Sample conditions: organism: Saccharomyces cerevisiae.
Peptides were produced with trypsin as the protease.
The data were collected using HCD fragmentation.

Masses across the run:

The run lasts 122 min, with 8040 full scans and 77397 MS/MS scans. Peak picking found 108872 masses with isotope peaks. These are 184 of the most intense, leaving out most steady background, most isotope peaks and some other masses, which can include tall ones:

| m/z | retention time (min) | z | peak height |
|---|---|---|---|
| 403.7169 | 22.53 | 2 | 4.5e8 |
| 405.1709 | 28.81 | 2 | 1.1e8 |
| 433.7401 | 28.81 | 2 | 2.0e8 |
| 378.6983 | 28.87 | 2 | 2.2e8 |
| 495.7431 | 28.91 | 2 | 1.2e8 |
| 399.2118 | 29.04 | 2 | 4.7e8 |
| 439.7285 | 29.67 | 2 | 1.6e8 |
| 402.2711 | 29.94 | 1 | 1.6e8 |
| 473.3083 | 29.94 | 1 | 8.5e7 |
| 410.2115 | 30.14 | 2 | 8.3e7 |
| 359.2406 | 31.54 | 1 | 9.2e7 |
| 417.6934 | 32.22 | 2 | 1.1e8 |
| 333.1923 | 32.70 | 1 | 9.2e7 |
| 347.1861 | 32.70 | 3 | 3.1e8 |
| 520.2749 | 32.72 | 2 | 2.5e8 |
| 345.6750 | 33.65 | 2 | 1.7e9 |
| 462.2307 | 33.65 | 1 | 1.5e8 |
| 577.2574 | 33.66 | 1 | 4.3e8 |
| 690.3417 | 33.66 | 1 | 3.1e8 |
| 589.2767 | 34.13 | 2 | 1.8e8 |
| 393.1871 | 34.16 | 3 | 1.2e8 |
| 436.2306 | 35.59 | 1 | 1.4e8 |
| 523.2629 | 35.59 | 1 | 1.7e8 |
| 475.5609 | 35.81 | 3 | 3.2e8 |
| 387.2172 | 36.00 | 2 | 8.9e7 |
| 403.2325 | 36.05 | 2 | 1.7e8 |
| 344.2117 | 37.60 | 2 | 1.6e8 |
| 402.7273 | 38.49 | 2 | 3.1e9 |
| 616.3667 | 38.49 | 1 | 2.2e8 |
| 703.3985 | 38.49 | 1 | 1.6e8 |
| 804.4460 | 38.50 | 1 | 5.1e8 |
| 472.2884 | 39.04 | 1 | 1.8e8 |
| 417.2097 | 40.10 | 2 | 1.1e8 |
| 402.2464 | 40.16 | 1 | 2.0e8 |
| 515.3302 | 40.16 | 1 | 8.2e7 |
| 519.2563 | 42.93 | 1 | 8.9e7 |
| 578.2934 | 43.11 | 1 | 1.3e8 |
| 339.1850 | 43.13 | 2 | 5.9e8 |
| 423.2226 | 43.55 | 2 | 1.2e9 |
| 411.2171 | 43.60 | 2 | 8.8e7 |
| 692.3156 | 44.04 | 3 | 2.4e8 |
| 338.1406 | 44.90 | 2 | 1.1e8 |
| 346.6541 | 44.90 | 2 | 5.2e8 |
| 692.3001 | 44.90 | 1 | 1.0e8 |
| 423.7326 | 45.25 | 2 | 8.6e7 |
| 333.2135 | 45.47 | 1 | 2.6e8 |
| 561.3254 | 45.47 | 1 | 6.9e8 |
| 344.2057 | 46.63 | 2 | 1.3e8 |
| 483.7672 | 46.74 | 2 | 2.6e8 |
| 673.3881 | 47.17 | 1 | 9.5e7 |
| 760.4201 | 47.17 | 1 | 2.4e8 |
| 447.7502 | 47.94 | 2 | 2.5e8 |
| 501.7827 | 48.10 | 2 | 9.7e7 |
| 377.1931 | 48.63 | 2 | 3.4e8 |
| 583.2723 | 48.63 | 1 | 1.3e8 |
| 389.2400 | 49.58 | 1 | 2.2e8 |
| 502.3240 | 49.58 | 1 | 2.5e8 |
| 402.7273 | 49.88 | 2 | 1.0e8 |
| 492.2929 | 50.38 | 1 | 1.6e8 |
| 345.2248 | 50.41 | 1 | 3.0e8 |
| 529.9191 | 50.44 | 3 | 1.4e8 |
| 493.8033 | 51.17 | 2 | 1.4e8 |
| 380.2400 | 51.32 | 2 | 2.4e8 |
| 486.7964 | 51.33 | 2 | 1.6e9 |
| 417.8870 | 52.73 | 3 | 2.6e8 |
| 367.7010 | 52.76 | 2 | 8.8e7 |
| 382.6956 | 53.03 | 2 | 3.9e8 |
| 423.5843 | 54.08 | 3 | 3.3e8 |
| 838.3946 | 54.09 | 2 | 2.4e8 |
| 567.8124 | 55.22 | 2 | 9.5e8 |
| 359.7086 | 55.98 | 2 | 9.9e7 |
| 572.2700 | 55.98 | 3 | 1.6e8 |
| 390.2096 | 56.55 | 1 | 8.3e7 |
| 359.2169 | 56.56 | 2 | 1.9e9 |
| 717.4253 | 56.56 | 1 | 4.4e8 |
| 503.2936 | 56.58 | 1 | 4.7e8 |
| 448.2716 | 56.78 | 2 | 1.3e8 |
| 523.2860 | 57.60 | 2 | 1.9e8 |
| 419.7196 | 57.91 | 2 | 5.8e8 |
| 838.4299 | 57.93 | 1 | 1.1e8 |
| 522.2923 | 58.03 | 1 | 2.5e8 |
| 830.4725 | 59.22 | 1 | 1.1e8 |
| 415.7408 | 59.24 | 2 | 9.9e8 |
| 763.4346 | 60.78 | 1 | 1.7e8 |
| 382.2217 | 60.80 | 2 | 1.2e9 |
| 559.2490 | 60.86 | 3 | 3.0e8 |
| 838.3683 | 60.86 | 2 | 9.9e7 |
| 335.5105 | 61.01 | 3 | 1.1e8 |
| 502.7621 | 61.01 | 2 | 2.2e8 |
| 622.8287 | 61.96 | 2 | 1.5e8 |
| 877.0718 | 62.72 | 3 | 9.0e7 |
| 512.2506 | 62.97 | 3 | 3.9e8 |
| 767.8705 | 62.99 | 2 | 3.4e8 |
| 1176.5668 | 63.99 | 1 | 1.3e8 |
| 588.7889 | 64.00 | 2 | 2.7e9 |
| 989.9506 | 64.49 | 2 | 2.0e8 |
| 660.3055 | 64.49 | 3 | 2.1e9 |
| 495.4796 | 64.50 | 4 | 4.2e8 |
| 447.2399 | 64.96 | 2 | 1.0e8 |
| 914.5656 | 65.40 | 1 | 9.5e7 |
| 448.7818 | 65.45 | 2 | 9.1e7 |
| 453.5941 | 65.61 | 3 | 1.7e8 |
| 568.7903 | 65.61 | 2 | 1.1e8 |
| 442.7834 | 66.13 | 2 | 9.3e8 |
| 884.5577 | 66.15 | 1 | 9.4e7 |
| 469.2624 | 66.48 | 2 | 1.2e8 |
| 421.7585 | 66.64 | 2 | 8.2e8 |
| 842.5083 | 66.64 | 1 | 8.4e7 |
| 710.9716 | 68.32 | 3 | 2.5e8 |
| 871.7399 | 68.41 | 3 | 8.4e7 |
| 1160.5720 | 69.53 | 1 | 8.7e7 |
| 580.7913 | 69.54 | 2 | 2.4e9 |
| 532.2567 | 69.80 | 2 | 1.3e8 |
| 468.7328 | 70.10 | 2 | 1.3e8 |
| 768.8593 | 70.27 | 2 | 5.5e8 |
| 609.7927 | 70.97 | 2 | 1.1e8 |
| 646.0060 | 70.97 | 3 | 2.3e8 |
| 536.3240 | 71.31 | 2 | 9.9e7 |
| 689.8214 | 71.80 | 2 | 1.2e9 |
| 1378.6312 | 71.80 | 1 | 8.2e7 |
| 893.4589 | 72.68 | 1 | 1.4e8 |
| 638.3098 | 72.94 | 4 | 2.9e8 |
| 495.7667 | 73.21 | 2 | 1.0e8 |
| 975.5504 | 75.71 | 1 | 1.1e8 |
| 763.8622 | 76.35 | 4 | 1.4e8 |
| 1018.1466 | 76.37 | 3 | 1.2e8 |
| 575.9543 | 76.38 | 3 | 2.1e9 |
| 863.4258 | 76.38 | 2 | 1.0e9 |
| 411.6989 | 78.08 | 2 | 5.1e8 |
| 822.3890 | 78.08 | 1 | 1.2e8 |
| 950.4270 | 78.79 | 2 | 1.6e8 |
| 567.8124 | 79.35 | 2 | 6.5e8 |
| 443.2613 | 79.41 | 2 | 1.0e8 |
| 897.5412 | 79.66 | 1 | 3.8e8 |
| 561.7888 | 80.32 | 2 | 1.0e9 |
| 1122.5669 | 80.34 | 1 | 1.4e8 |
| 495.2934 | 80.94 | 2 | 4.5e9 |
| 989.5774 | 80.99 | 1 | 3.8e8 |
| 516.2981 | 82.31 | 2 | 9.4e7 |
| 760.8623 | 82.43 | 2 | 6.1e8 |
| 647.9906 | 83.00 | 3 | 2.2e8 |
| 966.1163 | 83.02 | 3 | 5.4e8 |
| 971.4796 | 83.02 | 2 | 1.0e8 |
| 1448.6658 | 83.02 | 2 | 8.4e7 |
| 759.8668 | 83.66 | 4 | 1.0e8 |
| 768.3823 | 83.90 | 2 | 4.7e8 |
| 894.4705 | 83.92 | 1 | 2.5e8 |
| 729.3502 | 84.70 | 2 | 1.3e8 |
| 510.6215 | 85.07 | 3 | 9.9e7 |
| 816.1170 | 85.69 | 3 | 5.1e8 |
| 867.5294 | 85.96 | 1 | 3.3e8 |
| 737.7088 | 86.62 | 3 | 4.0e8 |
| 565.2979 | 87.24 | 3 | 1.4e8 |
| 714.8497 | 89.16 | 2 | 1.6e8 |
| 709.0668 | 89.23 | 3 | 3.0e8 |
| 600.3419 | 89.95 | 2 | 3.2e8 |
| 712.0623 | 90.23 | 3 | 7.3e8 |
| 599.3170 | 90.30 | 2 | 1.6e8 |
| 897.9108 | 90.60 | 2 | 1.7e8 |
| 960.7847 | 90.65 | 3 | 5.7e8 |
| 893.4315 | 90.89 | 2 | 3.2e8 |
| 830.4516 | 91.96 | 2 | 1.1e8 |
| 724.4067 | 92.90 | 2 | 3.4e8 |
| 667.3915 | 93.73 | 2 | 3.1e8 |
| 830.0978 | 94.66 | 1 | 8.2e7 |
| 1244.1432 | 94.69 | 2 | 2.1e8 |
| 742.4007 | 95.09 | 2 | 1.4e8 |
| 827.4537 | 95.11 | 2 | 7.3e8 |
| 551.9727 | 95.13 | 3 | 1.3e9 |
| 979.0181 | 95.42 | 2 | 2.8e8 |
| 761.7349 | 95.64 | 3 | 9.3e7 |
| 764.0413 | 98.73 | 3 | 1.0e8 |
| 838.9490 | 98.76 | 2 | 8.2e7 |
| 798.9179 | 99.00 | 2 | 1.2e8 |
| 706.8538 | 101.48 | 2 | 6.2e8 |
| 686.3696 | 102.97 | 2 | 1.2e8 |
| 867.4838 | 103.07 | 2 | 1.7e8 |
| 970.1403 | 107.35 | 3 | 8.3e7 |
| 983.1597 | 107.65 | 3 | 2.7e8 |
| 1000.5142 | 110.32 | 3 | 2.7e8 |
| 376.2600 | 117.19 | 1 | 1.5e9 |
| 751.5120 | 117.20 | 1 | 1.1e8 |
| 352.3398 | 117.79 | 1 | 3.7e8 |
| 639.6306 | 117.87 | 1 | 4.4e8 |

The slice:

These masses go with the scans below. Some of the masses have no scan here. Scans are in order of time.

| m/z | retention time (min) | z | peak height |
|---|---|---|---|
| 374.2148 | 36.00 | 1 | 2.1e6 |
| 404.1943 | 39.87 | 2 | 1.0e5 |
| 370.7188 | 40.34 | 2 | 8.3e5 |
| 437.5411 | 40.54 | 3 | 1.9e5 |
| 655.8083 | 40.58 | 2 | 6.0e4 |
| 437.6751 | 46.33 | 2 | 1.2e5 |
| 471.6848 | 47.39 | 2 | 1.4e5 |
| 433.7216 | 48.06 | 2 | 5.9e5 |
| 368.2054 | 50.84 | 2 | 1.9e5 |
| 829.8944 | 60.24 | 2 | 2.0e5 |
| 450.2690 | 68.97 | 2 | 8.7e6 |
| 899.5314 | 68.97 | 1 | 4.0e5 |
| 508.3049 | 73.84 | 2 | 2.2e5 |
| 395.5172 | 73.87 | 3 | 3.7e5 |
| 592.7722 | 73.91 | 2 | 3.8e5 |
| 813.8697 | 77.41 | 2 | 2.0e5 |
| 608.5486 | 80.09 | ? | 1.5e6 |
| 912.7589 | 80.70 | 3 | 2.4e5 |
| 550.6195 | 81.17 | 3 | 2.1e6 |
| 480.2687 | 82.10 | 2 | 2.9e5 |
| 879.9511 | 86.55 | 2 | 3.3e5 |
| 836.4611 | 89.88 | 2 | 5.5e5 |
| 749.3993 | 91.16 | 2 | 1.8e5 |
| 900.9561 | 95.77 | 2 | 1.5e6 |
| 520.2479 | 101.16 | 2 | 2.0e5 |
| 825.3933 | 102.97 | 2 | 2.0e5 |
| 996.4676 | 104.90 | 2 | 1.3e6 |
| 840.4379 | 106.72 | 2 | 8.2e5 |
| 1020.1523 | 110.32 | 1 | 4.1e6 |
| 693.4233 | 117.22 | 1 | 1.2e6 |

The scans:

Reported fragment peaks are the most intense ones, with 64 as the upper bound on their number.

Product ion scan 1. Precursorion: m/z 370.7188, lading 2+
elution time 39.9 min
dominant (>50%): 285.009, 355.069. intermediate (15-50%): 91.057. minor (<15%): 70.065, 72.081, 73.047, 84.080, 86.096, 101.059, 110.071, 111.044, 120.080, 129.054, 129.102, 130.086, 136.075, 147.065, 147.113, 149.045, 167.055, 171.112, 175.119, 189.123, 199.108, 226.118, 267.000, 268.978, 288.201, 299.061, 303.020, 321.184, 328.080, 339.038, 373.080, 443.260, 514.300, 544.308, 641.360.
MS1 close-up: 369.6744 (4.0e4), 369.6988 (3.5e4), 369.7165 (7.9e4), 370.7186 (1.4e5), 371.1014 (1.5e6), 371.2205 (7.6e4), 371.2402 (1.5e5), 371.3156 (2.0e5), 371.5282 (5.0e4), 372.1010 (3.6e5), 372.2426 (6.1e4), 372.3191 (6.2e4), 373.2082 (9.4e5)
Possible sequences:
1. VPTPQAK [0.90]
Peaks accounted for: 70.07 is P immonium | 72.08 is V immonium | 84.08 is K-NH3 immonium | 129.10 is y1-H2O | 130.09 is y1-NH3 | 147.11 is y1 | 321.18 is y6 2+ | 443.26 is y4 | 544.31 is y5 | 641.36 is y6

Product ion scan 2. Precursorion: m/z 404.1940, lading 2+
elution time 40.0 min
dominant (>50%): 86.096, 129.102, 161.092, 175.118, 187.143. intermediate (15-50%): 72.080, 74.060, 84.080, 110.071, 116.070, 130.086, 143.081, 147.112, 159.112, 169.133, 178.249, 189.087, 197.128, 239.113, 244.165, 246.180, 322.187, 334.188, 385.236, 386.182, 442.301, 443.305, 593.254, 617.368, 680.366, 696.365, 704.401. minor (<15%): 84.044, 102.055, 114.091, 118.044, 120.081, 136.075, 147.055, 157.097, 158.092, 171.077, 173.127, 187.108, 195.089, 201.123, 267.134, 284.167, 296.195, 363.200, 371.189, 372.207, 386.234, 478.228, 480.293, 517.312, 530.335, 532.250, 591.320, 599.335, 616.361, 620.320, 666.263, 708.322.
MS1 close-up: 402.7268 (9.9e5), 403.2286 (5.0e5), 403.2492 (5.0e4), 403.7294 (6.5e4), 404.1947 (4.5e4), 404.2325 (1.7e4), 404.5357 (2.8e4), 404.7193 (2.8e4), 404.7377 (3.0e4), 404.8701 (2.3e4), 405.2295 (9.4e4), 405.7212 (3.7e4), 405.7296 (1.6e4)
Possible sequences: none found

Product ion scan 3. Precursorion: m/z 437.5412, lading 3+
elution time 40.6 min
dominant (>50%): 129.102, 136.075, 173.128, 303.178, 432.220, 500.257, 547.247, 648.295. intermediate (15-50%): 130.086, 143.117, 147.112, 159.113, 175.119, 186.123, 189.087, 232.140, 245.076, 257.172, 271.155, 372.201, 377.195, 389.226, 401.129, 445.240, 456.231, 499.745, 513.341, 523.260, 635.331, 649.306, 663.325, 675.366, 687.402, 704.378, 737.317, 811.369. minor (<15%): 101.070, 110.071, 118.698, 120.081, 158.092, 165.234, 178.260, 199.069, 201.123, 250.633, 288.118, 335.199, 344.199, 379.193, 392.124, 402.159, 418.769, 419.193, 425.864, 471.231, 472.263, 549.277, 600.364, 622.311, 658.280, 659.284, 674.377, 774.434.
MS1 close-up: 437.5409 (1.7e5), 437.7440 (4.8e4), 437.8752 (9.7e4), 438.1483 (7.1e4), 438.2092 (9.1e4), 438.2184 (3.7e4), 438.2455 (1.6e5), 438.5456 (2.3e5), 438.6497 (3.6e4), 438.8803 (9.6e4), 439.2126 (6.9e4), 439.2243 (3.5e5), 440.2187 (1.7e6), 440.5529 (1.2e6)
Possible sequences:
1. RNTQYTDEAGR [0.99]
Peaks accounted for: 101.07 is Q immonium | 136.08 is Y immonium | 158.09 is y1-NH3 | 175.12 is y1 | 232.14 is y2 | 250.63 is b4 2+ | 271.16 is b2 | 303.18 is y3 | 344.20 is a3 | 372.20 is b3 | 432.22 is y4 | 472.26 is a4 | 500.26 is b4 | 547.25 is y5 | 635.33 is a5 | 648.30 is y6 | 663.33 is b5 | 811.37 is y7

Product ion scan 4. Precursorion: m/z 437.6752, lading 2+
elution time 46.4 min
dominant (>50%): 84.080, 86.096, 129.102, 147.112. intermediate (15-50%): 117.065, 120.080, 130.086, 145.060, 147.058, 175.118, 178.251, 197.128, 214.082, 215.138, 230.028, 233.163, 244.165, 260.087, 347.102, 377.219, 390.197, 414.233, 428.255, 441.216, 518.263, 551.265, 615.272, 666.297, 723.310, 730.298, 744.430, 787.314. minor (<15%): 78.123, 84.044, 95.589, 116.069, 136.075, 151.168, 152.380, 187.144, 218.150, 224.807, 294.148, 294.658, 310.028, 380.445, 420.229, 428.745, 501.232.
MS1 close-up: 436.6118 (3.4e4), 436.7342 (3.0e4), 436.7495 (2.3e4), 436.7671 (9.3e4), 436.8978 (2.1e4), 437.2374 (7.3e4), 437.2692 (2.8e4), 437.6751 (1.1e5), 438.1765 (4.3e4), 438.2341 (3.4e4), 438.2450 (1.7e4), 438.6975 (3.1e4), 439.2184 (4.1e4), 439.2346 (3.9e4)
Possible sequences:
1. SGDC[+71.0371]FM[+15.9949]K [0.90]
Peaks accounted for: 84.08 is K-NH3 immonium | 117.07 is a2 | 120.08 is F immonium | 129.10 is y1-H2O | 130.09 is y1-NH3 | 145.06 is b2 | 147.11 is y1 | 260.09 is b3 | 294.15 is y2 | 347.10 is int(GDC[+71.0371]) | 377.22 is y3-CH4SO | 441.22 is y3 | 551.27 is y4-CH4SO | 615.27 is y4 | 723.31 is y6-CH4SO | 730.30 is y5 | 787.31 is y6

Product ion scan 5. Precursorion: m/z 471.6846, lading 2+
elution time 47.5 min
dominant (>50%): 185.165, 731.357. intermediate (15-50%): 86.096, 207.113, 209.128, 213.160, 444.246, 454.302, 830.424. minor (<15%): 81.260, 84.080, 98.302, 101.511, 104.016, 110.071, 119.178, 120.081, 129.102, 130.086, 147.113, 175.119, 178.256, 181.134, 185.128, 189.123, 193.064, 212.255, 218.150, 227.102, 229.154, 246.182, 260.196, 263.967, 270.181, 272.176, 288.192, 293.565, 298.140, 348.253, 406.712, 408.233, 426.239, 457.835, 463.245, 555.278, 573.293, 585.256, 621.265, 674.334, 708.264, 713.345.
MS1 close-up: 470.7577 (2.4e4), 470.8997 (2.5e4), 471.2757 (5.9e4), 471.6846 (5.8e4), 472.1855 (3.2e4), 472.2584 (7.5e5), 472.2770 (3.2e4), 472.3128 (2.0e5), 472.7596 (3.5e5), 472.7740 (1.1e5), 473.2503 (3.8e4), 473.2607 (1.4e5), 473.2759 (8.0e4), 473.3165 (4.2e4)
Possible sequences: not identified

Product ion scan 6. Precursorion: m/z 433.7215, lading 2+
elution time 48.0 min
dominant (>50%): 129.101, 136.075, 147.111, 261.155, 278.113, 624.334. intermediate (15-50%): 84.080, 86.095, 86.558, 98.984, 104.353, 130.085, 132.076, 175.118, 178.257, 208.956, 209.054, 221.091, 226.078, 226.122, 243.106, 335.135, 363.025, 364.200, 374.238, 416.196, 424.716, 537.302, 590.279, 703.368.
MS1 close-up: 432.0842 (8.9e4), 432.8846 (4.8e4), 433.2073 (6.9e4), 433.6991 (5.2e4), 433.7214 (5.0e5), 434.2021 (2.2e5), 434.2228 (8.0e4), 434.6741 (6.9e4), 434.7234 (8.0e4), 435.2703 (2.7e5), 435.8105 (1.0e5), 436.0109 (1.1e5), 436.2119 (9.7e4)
Possible sequences:
1. NQSYLNK [0.99]
Peaks accounted for: 84.08 is K-NH3 immonium | 86.10 is L/I immonium | 129.10 is y1-H2O | 130.09 is y1-NH3 | 136.08 is Y immonium | 147.11 is y1 | 243.11 is b2 | 261.16 is y2 | 374.24 is y3 | 424.72 is p-H2O 2+ | 537.30 is y4 | 624.33 is y5

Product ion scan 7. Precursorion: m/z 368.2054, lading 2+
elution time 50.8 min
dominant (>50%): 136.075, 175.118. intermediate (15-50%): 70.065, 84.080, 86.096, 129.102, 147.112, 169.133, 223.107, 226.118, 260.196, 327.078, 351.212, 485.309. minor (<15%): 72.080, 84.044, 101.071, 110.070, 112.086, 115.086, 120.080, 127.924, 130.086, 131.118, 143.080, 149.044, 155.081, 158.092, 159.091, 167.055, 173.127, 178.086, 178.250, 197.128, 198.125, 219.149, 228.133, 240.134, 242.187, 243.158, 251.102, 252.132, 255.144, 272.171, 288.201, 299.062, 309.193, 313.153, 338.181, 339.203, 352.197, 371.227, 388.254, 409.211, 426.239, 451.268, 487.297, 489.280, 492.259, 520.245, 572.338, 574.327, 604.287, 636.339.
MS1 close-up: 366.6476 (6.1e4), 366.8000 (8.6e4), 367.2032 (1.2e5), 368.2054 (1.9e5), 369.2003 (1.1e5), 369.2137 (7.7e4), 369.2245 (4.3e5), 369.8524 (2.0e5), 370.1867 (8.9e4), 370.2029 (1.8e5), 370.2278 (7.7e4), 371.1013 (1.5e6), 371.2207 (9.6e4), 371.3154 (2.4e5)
Possible sequences: no confident match

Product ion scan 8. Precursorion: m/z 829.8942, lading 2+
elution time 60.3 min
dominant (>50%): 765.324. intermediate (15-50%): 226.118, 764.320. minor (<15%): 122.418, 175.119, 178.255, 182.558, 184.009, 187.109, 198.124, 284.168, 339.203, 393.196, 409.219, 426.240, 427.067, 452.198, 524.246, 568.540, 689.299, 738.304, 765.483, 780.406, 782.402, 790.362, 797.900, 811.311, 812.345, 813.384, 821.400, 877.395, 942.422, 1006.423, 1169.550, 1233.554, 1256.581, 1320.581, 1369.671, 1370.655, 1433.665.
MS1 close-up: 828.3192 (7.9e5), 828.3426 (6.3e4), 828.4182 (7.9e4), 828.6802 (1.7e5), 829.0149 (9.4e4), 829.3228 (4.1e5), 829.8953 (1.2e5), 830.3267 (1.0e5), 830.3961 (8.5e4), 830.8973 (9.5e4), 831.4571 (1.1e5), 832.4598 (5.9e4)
Possible sequences:
1. PQISNIESTGSGGM(+15.99)HK [0.99]
Peaks accounted for: 198.12 is a2 | 226.12 is b2 | 284.17 is y2 | 339.20 is b3 | 426.24 is b4 | 689.30 is y7 | 782.40 is b7 | 790.36 is y8 | 813.38 is y9-CH4SO | 877.40 is y9 | 942.42 is y10-CH4SO | 1006.42 is y10 | 1169.55 is y12-CH4SO | 1233.55 is y12 | 1256.58 is y13-CH4SO | 1320.58 is y13 | 1369.67 is y14-CH4SO | 1433.67 is y14

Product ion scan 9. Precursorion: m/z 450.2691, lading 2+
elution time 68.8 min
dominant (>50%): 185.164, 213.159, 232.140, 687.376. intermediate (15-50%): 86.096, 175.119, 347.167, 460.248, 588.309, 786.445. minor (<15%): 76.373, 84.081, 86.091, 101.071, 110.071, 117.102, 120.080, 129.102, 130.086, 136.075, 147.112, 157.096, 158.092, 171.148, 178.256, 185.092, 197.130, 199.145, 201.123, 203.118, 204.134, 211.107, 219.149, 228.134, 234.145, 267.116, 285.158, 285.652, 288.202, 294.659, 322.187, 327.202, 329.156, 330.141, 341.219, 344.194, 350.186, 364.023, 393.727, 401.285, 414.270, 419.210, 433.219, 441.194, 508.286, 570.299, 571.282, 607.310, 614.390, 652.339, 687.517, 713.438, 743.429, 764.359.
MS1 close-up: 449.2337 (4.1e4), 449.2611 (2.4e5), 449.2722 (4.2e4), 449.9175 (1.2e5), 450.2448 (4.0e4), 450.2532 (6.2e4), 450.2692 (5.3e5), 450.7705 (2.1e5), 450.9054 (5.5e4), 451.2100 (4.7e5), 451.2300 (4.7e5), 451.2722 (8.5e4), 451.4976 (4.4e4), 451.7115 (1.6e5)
Possible sequences:
1. LVVENLGR [0.95]
Peaks accounted for: 86.10 is L/I immonium | 158.09 is y1-NH3 | 171.15 is int(VV-CO) | 175.12 is y1 | 185.16 is a2 | 199.15 is int(VV) | 213.16 is b2 | 228.13 is int(NL) | 232.14 is y2 | 285.65 is y5-H2O 2+ | 294.66 is y5 2+ | 344.19 is y6 2+ | 393.73 is y7 2+ | 570.30 is y5-H2O | 571.28 is y5-NH3 | 588.31 is y5 | 687.38 is y6 | 786.45 is y7

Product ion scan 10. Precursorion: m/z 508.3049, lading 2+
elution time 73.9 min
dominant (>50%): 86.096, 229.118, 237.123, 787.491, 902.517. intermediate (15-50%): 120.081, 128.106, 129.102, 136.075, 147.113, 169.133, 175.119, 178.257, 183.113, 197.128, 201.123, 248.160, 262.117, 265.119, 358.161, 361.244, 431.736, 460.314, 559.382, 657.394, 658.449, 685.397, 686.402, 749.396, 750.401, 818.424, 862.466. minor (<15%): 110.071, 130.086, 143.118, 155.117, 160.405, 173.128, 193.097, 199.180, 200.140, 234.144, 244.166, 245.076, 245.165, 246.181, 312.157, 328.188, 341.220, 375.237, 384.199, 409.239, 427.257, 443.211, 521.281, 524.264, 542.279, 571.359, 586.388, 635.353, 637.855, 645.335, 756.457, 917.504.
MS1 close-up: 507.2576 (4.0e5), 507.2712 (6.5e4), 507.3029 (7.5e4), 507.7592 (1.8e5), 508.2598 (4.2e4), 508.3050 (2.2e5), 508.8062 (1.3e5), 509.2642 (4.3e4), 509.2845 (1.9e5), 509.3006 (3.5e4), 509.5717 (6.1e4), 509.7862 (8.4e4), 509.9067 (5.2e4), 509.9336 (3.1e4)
Possible sequences:
1. LDEVVVITK [0.99]
Peaks accounted for: 86.10 is L/I immonium | 129.10 is y1-H2O | 130.09 is y1-NH3 | 147.11 is y1 | 201.12 is a2 | 229.12 is b2 | 248.16 is y2 | 328.19 is int(EVV) | 358.16 is b3 | 361.24 is y3 | 427.26 is int(EVVV) | 443.21 is int(DEVV) | 460.31 is y4 | 559.38 is y5 | 658.45 is y6 | 787.49 is y7 | 902.52 is y8

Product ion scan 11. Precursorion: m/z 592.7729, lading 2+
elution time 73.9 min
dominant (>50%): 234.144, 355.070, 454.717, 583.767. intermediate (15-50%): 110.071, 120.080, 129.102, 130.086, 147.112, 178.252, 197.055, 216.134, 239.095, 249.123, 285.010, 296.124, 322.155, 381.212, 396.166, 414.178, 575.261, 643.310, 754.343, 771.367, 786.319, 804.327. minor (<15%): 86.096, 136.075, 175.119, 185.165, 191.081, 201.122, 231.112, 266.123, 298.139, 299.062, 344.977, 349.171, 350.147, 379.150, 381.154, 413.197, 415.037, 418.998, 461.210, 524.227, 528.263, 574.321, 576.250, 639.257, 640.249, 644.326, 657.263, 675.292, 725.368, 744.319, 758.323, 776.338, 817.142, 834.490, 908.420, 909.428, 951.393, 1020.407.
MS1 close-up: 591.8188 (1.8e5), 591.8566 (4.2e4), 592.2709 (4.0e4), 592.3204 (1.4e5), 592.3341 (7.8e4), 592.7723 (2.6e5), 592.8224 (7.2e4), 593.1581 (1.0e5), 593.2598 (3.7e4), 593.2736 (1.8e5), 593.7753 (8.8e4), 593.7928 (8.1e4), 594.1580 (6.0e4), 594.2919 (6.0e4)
Possible sequences:
1. EFHQDFFSK [0.99]
Peaks accounted for: 110.07 is H immonium | 120.08 is F immonium | 129.10 is y1-H2O | 130.09 is y1-NH3 | 147.11 is y1 | 216.13 is y2-H2O | 234.14 is y2 | 249.12 is a2 | 266.12 is int(HQ) | 322.16 is y5 2+ | 381.15 is int(HQD) | 381.21 is y3 | 396.17 is b3-H2O | 414.18 is b3 | 454.72 is y7 2+ | 524.23 is b4-H2O | 583.77 is p-H2O 2+ | 639.26 is b5-H2O | 643.31 is y5 | 657.26 is b5 | 754.34 is y6-NH3 | 771.37 is y6 | 776.34 is a6 | 786.32 is b6-H2O | 804.33 is b6 | 908.42 is y7 | 909.43 is y7 isotope | 951.39 is b7 | 1020.41 is b8-H2O

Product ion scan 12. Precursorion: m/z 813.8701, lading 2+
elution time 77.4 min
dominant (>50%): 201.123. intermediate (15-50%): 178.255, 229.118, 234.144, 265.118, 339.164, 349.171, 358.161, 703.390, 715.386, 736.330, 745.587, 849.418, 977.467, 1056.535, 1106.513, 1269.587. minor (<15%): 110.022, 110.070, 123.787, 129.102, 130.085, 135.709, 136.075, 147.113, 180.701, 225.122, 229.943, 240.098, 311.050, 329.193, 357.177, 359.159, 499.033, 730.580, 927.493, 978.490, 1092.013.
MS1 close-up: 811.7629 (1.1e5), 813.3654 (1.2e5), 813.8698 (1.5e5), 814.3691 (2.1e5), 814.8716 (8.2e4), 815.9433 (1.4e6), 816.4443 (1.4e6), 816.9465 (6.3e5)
Possible sequences:
1. DIEYEQLC[+71.0371]NVDSK [0.90]
Peaks accounted for: 129.10 is y1-H2O | 130.09 is y1-NH3 | 136.08 is Y immonium | 147.11 is y1 | 201.12 is a2 | 229.12 is b2 | 234.14 is y2 | 349.17 is y3 | 358.16 is b3 | 736.33 is y6 | 849.42 is y7 | 977.47 is y8 | 1106.51 is y9 | 1269.59 is y10

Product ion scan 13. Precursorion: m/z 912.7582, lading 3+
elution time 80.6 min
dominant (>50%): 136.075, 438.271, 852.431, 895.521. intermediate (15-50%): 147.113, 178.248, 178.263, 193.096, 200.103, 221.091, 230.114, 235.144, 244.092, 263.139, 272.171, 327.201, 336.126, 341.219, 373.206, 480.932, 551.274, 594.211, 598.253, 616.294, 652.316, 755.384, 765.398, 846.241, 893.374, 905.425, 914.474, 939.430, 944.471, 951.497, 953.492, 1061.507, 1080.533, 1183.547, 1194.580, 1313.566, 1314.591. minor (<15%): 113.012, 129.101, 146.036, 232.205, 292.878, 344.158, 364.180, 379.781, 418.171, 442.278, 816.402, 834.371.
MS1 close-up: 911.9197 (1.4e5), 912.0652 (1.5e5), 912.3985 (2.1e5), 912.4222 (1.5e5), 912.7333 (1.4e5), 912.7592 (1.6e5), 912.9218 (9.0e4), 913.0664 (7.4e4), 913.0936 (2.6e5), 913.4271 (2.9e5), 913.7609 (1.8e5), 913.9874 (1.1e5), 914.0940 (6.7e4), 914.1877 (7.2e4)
Possible sequences:
1. VYTM[+15.9949]SPTKEEMTQNEVSITC[+71.0371]MVK [0.75]
2. VYTMSPTKEEM[+15.9949]TQNEVSITC[+71.0371]MVK [0.15]
The fragments leave the site open.
Peaks accounted for under the best match: 129.10 is y1-H2O | 136.08 is Y immonium | 147.11 is y1 | 235.14 is a2 | 263.14 is b2 | 327.20 is int(PTK) | 344.16 is int(TQN) | 364.18 is b3 | 551.27 is y4 | 598.25 is b5 | 652.32 is y5 | 765.40 is y6 | 852.43 is y7 | 893.37 is b15 2+ | 951.50 is y8 | 1061.51 is y18-NH3 2+ | 1080.53 is y9 | 1194.58 is y10 | 1313.57 is b11

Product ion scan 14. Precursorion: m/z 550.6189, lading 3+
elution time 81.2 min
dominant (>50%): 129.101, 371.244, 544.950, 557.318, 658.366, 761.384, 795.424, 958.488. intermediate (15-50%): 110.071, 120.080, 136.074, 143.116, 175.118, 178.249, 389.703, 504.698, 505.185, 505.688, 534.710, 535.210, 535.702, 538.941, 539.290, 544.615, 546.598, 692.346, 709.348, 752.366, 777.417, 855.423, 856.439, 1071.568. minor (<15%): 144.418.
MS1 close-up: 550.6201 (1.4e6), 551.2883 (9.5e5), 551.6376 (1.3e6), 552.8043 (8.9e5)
Possible sequences:
1. KSDFTLYHTWPVR [0.99]
Peaks accounted for: 110.07 is H immonium | 120.08 is F immonium | 136.07 is Y immonium | 175.12 is y1 | 371.24 is y3 | 389.70 is y6-NH3 2+ | 544.62 is p-H2O 3+ | 544.95 is p-H2O 3+ isotope | 557.32 is y4 | 658.37 is y5 | 709.35 is y11-NH3 2+ | 752.37 is y12-H2O 2+ | 761.38 is y12 2+ | 777.42 is y6-H2O | 795.42 is y6 | 855.42 is b7 | 958.49 is y7 | 1071.57 is y8

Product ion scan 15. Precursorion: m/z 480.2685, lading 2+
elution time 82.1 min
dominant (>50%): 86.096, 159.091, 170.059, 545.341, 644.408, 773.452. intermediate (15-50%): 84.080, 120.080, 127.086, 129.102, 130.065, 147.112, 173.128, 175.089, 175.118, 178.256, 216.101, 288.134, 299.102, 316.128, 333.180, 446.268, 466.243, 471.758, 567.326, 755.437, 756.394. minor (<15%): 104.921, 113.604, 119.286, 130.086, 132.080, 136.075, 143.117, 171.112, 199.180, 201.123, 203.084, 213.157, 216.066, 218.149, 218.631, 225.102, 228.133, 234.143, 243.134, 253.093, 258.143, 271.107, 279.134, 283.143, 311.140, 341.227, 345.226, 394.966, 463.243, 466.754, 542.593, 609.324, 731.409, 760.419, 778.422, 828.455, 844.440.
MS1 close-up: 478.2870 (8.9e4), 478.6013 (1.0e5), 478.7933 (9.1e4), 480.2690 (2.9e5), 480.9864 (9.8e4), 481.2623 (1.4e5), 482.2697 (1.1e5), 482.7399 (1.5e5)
Possible sequences:
1. WEVVTGIR [0.99]
Peaks accounted for: 86.10 is L/I immonium | 159.09 is W immonium | 175.12 is y1 | 258.14 is int(VTG) | 288.13 is a2 | 316.13 is b2 | 345.23 is y3 | 446.27 is y4 | 471.76 is p-NH3 2+ | 545.34 is y5 | 644.41 is y6 | 755.44 is y7-H2O | 773.45 is y7

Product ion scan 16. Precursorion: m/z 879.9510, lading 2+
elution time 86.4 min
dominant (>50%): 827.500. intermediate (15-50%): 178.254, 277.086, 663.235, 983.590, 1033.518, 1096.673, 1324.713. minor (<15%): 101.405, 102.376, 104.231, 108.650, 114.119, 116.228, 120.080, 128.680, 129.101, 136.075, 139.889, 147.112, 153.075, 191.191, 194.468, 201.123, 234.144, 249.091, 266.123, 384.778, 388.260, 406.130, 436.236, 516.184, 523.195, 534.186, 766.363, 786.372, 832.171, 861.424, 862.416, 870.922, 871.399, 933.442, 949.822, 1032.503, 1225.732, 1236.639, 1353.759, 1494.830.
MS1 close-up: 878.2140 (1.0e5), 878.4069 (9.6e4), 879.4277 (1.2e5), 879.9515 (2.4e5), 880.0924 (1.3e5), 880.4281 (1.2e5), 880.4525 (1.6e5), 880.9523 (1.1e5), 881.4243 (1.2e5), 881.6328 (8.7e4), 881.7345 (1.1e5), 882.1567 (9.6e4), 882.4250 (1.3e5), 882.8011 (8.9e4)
Possible sequences:
1. M(+15.99)EEQEIGVPAASLAGIK [0.99]
Peaks accounted for: 129.10 is y1-H2O | 147.11 is y1 | 201.12 is int(SL) | 249.09 is a2 | 277.09 is b2 | 388.26 is y4 | 406.13 is b3 | 516.18 is b4-H2O | 534.19 is b4 | 663.24 is b5 | 827.50 is y9 | 983.59 is y11 | 1096.67 is y12 | 1225.73 is y13 | 1353.76 is y14

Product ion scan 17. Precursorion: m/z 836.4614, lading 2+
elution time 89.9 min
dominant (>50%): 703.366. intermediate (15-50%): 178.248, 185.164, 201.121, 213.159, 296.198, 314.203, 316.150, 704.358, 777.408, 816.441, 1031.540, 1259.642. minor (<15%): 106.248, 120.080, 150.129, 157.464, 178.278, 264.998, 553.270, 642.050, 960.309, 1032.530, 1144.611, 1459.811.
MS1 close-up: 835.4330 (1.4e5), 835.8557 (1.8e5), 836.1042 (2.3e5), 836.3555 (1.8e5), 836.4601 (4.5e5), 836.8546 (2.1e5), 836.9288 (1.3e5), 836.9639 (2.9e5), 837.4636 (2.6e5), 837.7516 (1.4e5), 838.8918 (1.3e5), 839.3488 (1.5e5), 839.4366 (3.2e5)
Possible sequences:
1. LVTVDISQIPTSVDGK [0.90]
Peaks accounted for: 185.16 is a2 | 201.12 is int(VT) | 213.16 is b2 | 296.20 is b3-H2O | 314.20 is b3 | 316.15 is int(TVD) | 703.37 is y7 | 816.44 is y8 | 1031.54 is y10 | 1144.61 is y11 | 1259.64 is y12

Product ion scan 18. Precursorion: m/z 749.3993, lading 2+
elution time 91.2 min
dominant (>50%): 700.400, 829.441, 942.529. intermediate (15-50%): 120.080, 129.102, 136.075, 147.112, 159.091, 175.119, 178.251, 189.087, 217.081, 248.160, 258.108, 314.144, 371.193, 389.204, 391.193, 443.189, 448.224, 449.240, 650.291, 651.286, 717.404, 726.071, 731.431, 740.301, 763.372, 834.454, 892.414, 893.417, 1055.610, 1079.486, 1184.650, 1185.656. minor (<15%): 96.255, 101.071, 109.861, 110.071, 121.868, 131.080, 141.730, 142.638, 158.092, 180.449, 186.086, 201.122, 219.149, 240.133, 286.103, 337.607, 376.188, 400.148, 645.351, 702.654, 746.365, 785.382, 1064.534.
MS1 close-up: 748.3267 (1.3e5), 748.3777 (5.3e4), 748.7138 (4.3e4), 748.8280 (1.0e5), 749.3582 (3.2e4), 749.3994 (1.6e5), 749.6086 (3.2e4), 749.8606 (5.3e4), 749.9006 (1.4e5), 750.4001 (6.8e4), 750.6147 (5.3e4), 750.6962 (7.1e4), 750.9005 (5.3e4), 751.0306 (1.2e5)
Possible sequences:
1. NAQELLEPVLSER [0.99]
Peaks accounted for: 101.07 is Q immonium | 158.09 is a2 | 175.12 is y1 | 186.09 is b2 | 314.14 is b3 | 371.19 is int(QEL) | 391.19 is y3 | 443.19 is b4 | 700.40 is y6 | 829.44 is y7 | 942.53 is y8 | 1055.61 is y9 | 1184.65 is y10 | 1185.66 is y10 isotope

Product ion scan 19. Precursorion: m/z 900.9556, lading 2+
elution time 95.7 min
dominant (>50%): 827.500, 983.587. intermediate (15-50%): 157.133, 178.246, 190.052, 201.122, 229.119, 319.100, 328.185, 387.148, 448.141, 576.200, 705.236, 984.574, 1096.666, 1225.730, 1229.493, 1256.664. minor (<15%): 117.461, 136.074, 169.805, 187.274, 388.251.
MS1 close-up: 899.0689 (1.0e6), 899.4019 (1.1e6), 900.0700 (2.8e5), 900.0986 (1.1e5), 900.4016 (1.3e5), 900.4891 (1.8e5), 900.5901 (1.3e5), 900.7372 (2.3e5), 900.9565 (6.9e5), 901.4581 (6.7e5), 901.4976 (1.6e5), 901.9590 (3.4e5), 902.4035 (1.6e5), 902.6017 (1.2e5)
Against scan 16, the neutral mass is about 42.01 Da heavier. The peaks in common include that scan's y4, y9, y11, y12 and y13. Moved by the same mass: that scan's b2 to 319.10, b3 to 448.14, b4 to 576.20, b5 to 705.24.
Possible sequences:
1. (+42.01)-M(+15.99)EEQEIGVPAASLAGIK [0.99]
Peaks accounted for: 190.05 is b1 | 201.12 is int(SL) | 319.10 is b2 | 387.15 is int(EEQ) | 388.25 is y4 | 448.14 is b3 | 576.20 is b4 | 705.24 is b5 | 827.50 is y9 | 983.59 is y11 | 1096.67 is y12 | 1225.73 is y13

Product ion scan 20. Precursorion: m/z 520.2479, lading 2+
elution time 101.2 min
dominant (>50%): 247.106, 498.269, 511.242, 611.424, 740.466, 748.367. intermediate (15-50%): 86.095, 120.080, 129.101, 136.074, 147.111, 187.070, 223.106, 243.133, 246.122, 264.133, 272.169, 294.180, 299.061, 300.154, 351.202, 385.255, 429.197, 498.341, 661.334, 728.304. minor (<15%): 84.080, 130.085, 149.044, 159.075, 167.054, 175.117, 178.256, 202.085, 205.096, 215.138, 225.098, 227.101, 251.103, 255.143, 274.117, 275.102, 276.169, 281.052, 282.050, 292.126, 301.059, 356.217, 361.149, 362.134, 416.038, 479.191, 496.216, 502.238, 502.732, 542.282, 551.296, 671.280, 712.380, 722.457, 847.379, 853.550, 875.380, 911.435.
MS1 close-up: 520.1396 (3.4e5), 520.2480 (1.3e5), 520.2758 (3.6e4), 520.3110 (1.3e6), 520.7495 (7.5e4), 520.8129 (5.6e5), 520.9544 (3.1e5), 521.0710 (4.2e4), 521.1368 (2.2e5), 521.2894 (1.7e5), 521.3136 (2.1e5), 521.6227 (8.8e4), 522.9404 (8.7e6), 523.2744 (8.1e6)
Possible sequences:
1. QYSYFGFK [0.99]
Peaks accounted for: 84.08 is K-NH3 immonium | 120.08 is F immonium | 129.10 is y1-H2O | 130.09 is y1-NH3 | 136.07 is Y immonium | 147.11 is y1 | 205.10 is int(FG) | 223.11 is int(YS-CO) | 251.10 is int(YS) | 264.13 is a2 | 274.12 is b2-H2O | 275.10 is b2-NH3 | 276.17 is y2-H2O | 292.13 is b2 | 294.18 is y2 | 351.20 is y3 | 361.15 is b3-H2O | 362.13 is b3-NH3 | 498.27 is y4 | 511.24 is p-H2O 2+ | 661.33 is y5 | 671.28 is b5-H2O | 728.30 is b6-H2O | 748.37 is y6 | 875.38 is b7-H2O | 911.44 is y7

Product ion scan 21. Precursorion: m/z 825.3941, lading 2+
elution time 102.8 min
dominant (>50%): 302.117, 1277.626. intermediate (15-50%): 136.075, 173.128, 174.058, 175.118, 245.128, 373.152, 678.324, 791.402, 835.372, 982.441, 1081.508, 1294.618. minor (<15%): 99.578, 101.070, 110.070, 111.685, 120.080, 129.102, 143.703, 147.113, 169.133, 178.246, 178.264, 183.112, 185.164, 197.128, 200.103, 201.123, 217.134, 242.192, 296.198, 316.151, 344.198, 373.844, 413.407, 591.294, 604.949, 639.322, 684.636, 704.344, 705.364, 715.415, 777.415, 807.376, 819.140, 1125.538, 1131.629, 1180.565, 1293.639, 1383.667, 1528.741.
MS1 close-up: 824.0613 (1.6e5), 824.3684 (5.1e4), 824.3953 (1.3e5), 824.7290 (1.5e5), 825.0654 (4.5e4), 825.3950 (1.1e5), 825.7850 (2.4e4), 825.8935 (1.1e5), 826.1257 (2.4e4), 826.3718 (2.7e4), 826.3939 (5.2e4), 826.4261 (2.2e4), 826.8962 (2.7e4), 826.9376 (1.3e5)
Possible sequences:
1. (+42.01)-MQAPVVFMNASQER [0.99]
Peaks accounted for: 101.07 is Q immonium | 120.08 is F immonium | 169.13 is int(PV-CO) | 174.06 is b1 | 175.12 is y1 | 197.13 is int(PV) | 200.10 is int(QA) | 296.20 is int(PVV) | 302.12 is b2 | 373.15 is b3 | 639.32 is y11 2+ | 704.34 is y6 | 835.37 is y7 | 982.44 is y8 | 1081.51 is y9 | 1180.57 is y10 | 1277.63 is y11

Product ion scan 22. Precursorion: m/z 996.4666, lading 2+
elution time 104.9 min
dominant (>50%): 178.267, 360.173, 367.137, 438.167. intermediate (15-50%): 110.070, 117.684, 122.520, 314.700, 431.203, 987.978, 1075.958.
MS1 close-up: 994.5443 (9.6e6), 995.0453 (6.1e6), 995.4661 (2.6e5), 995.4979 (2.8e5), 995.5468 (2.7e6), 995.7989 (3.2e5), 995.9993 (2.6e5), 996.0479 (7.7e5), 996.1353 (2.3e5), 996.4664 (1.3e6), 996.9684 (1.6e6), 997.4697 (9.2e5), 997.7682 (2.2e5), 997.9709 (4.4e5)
Possible sequences:
1. DNHATYQLDLFSGVAHGF [0.60]
Peaks accounted for: 110.07 is H immonium | 360.17 is y3 | 367.14 is b3 | 431.20 is y4 | 438.17 is b4

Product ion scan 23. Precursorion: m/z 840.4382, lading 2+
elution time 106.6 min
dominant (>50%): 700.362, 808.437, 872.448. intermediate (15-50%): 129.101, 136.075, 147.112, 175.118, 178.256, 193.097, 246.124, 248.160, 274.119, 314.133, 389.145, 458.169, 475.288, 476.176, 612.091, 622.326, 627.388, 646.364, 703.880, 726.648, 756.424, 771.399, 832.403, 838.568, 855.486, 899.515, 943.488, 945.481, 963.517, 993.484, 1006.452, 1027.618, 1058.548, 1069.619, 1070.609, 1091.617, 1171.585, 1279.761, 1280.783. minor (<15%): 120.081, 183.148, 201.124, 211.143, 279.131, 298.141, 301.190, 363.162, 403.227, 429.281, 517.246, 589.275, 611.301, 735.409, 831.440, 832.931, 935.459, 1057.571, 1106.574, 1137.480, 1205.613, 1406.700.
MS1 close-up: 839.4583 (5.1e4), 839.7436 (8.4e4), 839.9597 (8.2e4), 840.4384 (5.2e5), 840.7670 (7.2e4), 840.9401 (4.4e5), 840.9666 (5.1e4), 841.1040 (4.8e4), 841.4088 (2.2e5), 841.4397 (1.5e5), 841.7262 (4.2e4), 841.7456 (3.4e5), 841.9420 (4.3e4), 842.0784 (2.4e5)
Possible sequences:
1. SWDSLKDLIM(+15.99)QVTK [0.99]
Peaks accounted for: 129.10 is y1-H2O | 147.11 is y1 | 246.12 is a2 | 248.16 is y2 | 274.12 is b2 | 389.15 is b3 | 458.17 is b4-H2O | 475.29 is y4 | 476.18 is b4 | 622.33 is y5 | 646.36 is y11 2+ | 703.88 is y12 2+ | 735.41 is y6 | 808.44 is p-CH4SO 2+ | 831.44 is p-H2O 2+ | 899.52 is y8-CH4SO | 963.52 is y8 | 1027.62 is y9-CH4SO | 1058.55 is b9 | 1091.62 is y9

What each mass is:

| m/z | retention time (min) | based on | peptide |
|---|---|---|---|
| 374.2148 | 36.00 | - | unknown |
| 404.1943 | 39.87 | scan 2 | unknown |
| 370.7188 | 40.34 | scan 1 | VPTPQAK |
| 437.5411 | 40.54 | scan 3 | RNTQYTDEAGR |
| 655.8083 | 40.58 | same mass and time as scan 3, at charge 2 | RNTQYTDEAGR |
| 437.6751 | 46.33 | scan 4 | SGDC[+71.0371]FM[+15.9949]K |
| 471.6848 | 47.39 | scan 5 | unknown |
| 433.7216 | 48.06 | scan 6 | NQSYLNK |
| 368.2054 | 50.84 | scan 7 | unknown |
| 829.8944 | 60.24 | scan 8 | PQISNIESTGSGGM(+15.99)HK |
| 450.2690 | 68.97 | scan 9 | LVVENLGR |
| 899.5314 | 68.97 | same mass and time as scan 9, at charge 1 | LVVENLGR |
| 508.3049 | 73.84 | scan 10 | LDEVVVITK |
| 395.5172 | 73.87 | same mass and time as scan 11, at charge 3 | EFHQDFFSK |
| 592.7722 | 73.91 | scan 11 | EFHQDFFSK |
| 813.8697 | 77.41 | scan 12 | DIEYEQLC[+71.0371]NVDSK |
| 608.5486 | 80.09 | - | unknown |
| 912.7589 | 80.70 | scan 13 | VYTM[+15.9949]SPTKEEMTQNEVSITC[+71.0371]MVK (site uncertain) |
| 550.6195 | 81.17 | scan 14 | KSDFTLYHTWPVR |
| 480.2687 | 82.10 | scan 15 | WEVVTGIR |
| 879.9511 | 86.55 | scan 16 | M(+15.99)EEQEIGVPAASLAGIK |
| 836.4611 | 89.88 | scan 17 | LVTVDISQIPTSVDGK |
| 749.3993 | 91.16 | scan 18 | NAQELLEPVLSER |
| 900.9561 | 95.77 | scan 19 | (+42.01)-M(+15.99)EEQEIGVPAASLAGIK |
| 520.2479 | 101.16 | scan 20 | QYSYFGFK |
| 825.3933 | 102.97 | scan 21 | (+42.01)-MQAPVVFMNASQER |
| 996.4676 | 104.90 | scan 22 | DNHATYQLDLFSGVAHGF (uncertain) |
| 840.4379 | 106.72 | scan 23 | SWDSLKDLIM(+15.99)QVTK |
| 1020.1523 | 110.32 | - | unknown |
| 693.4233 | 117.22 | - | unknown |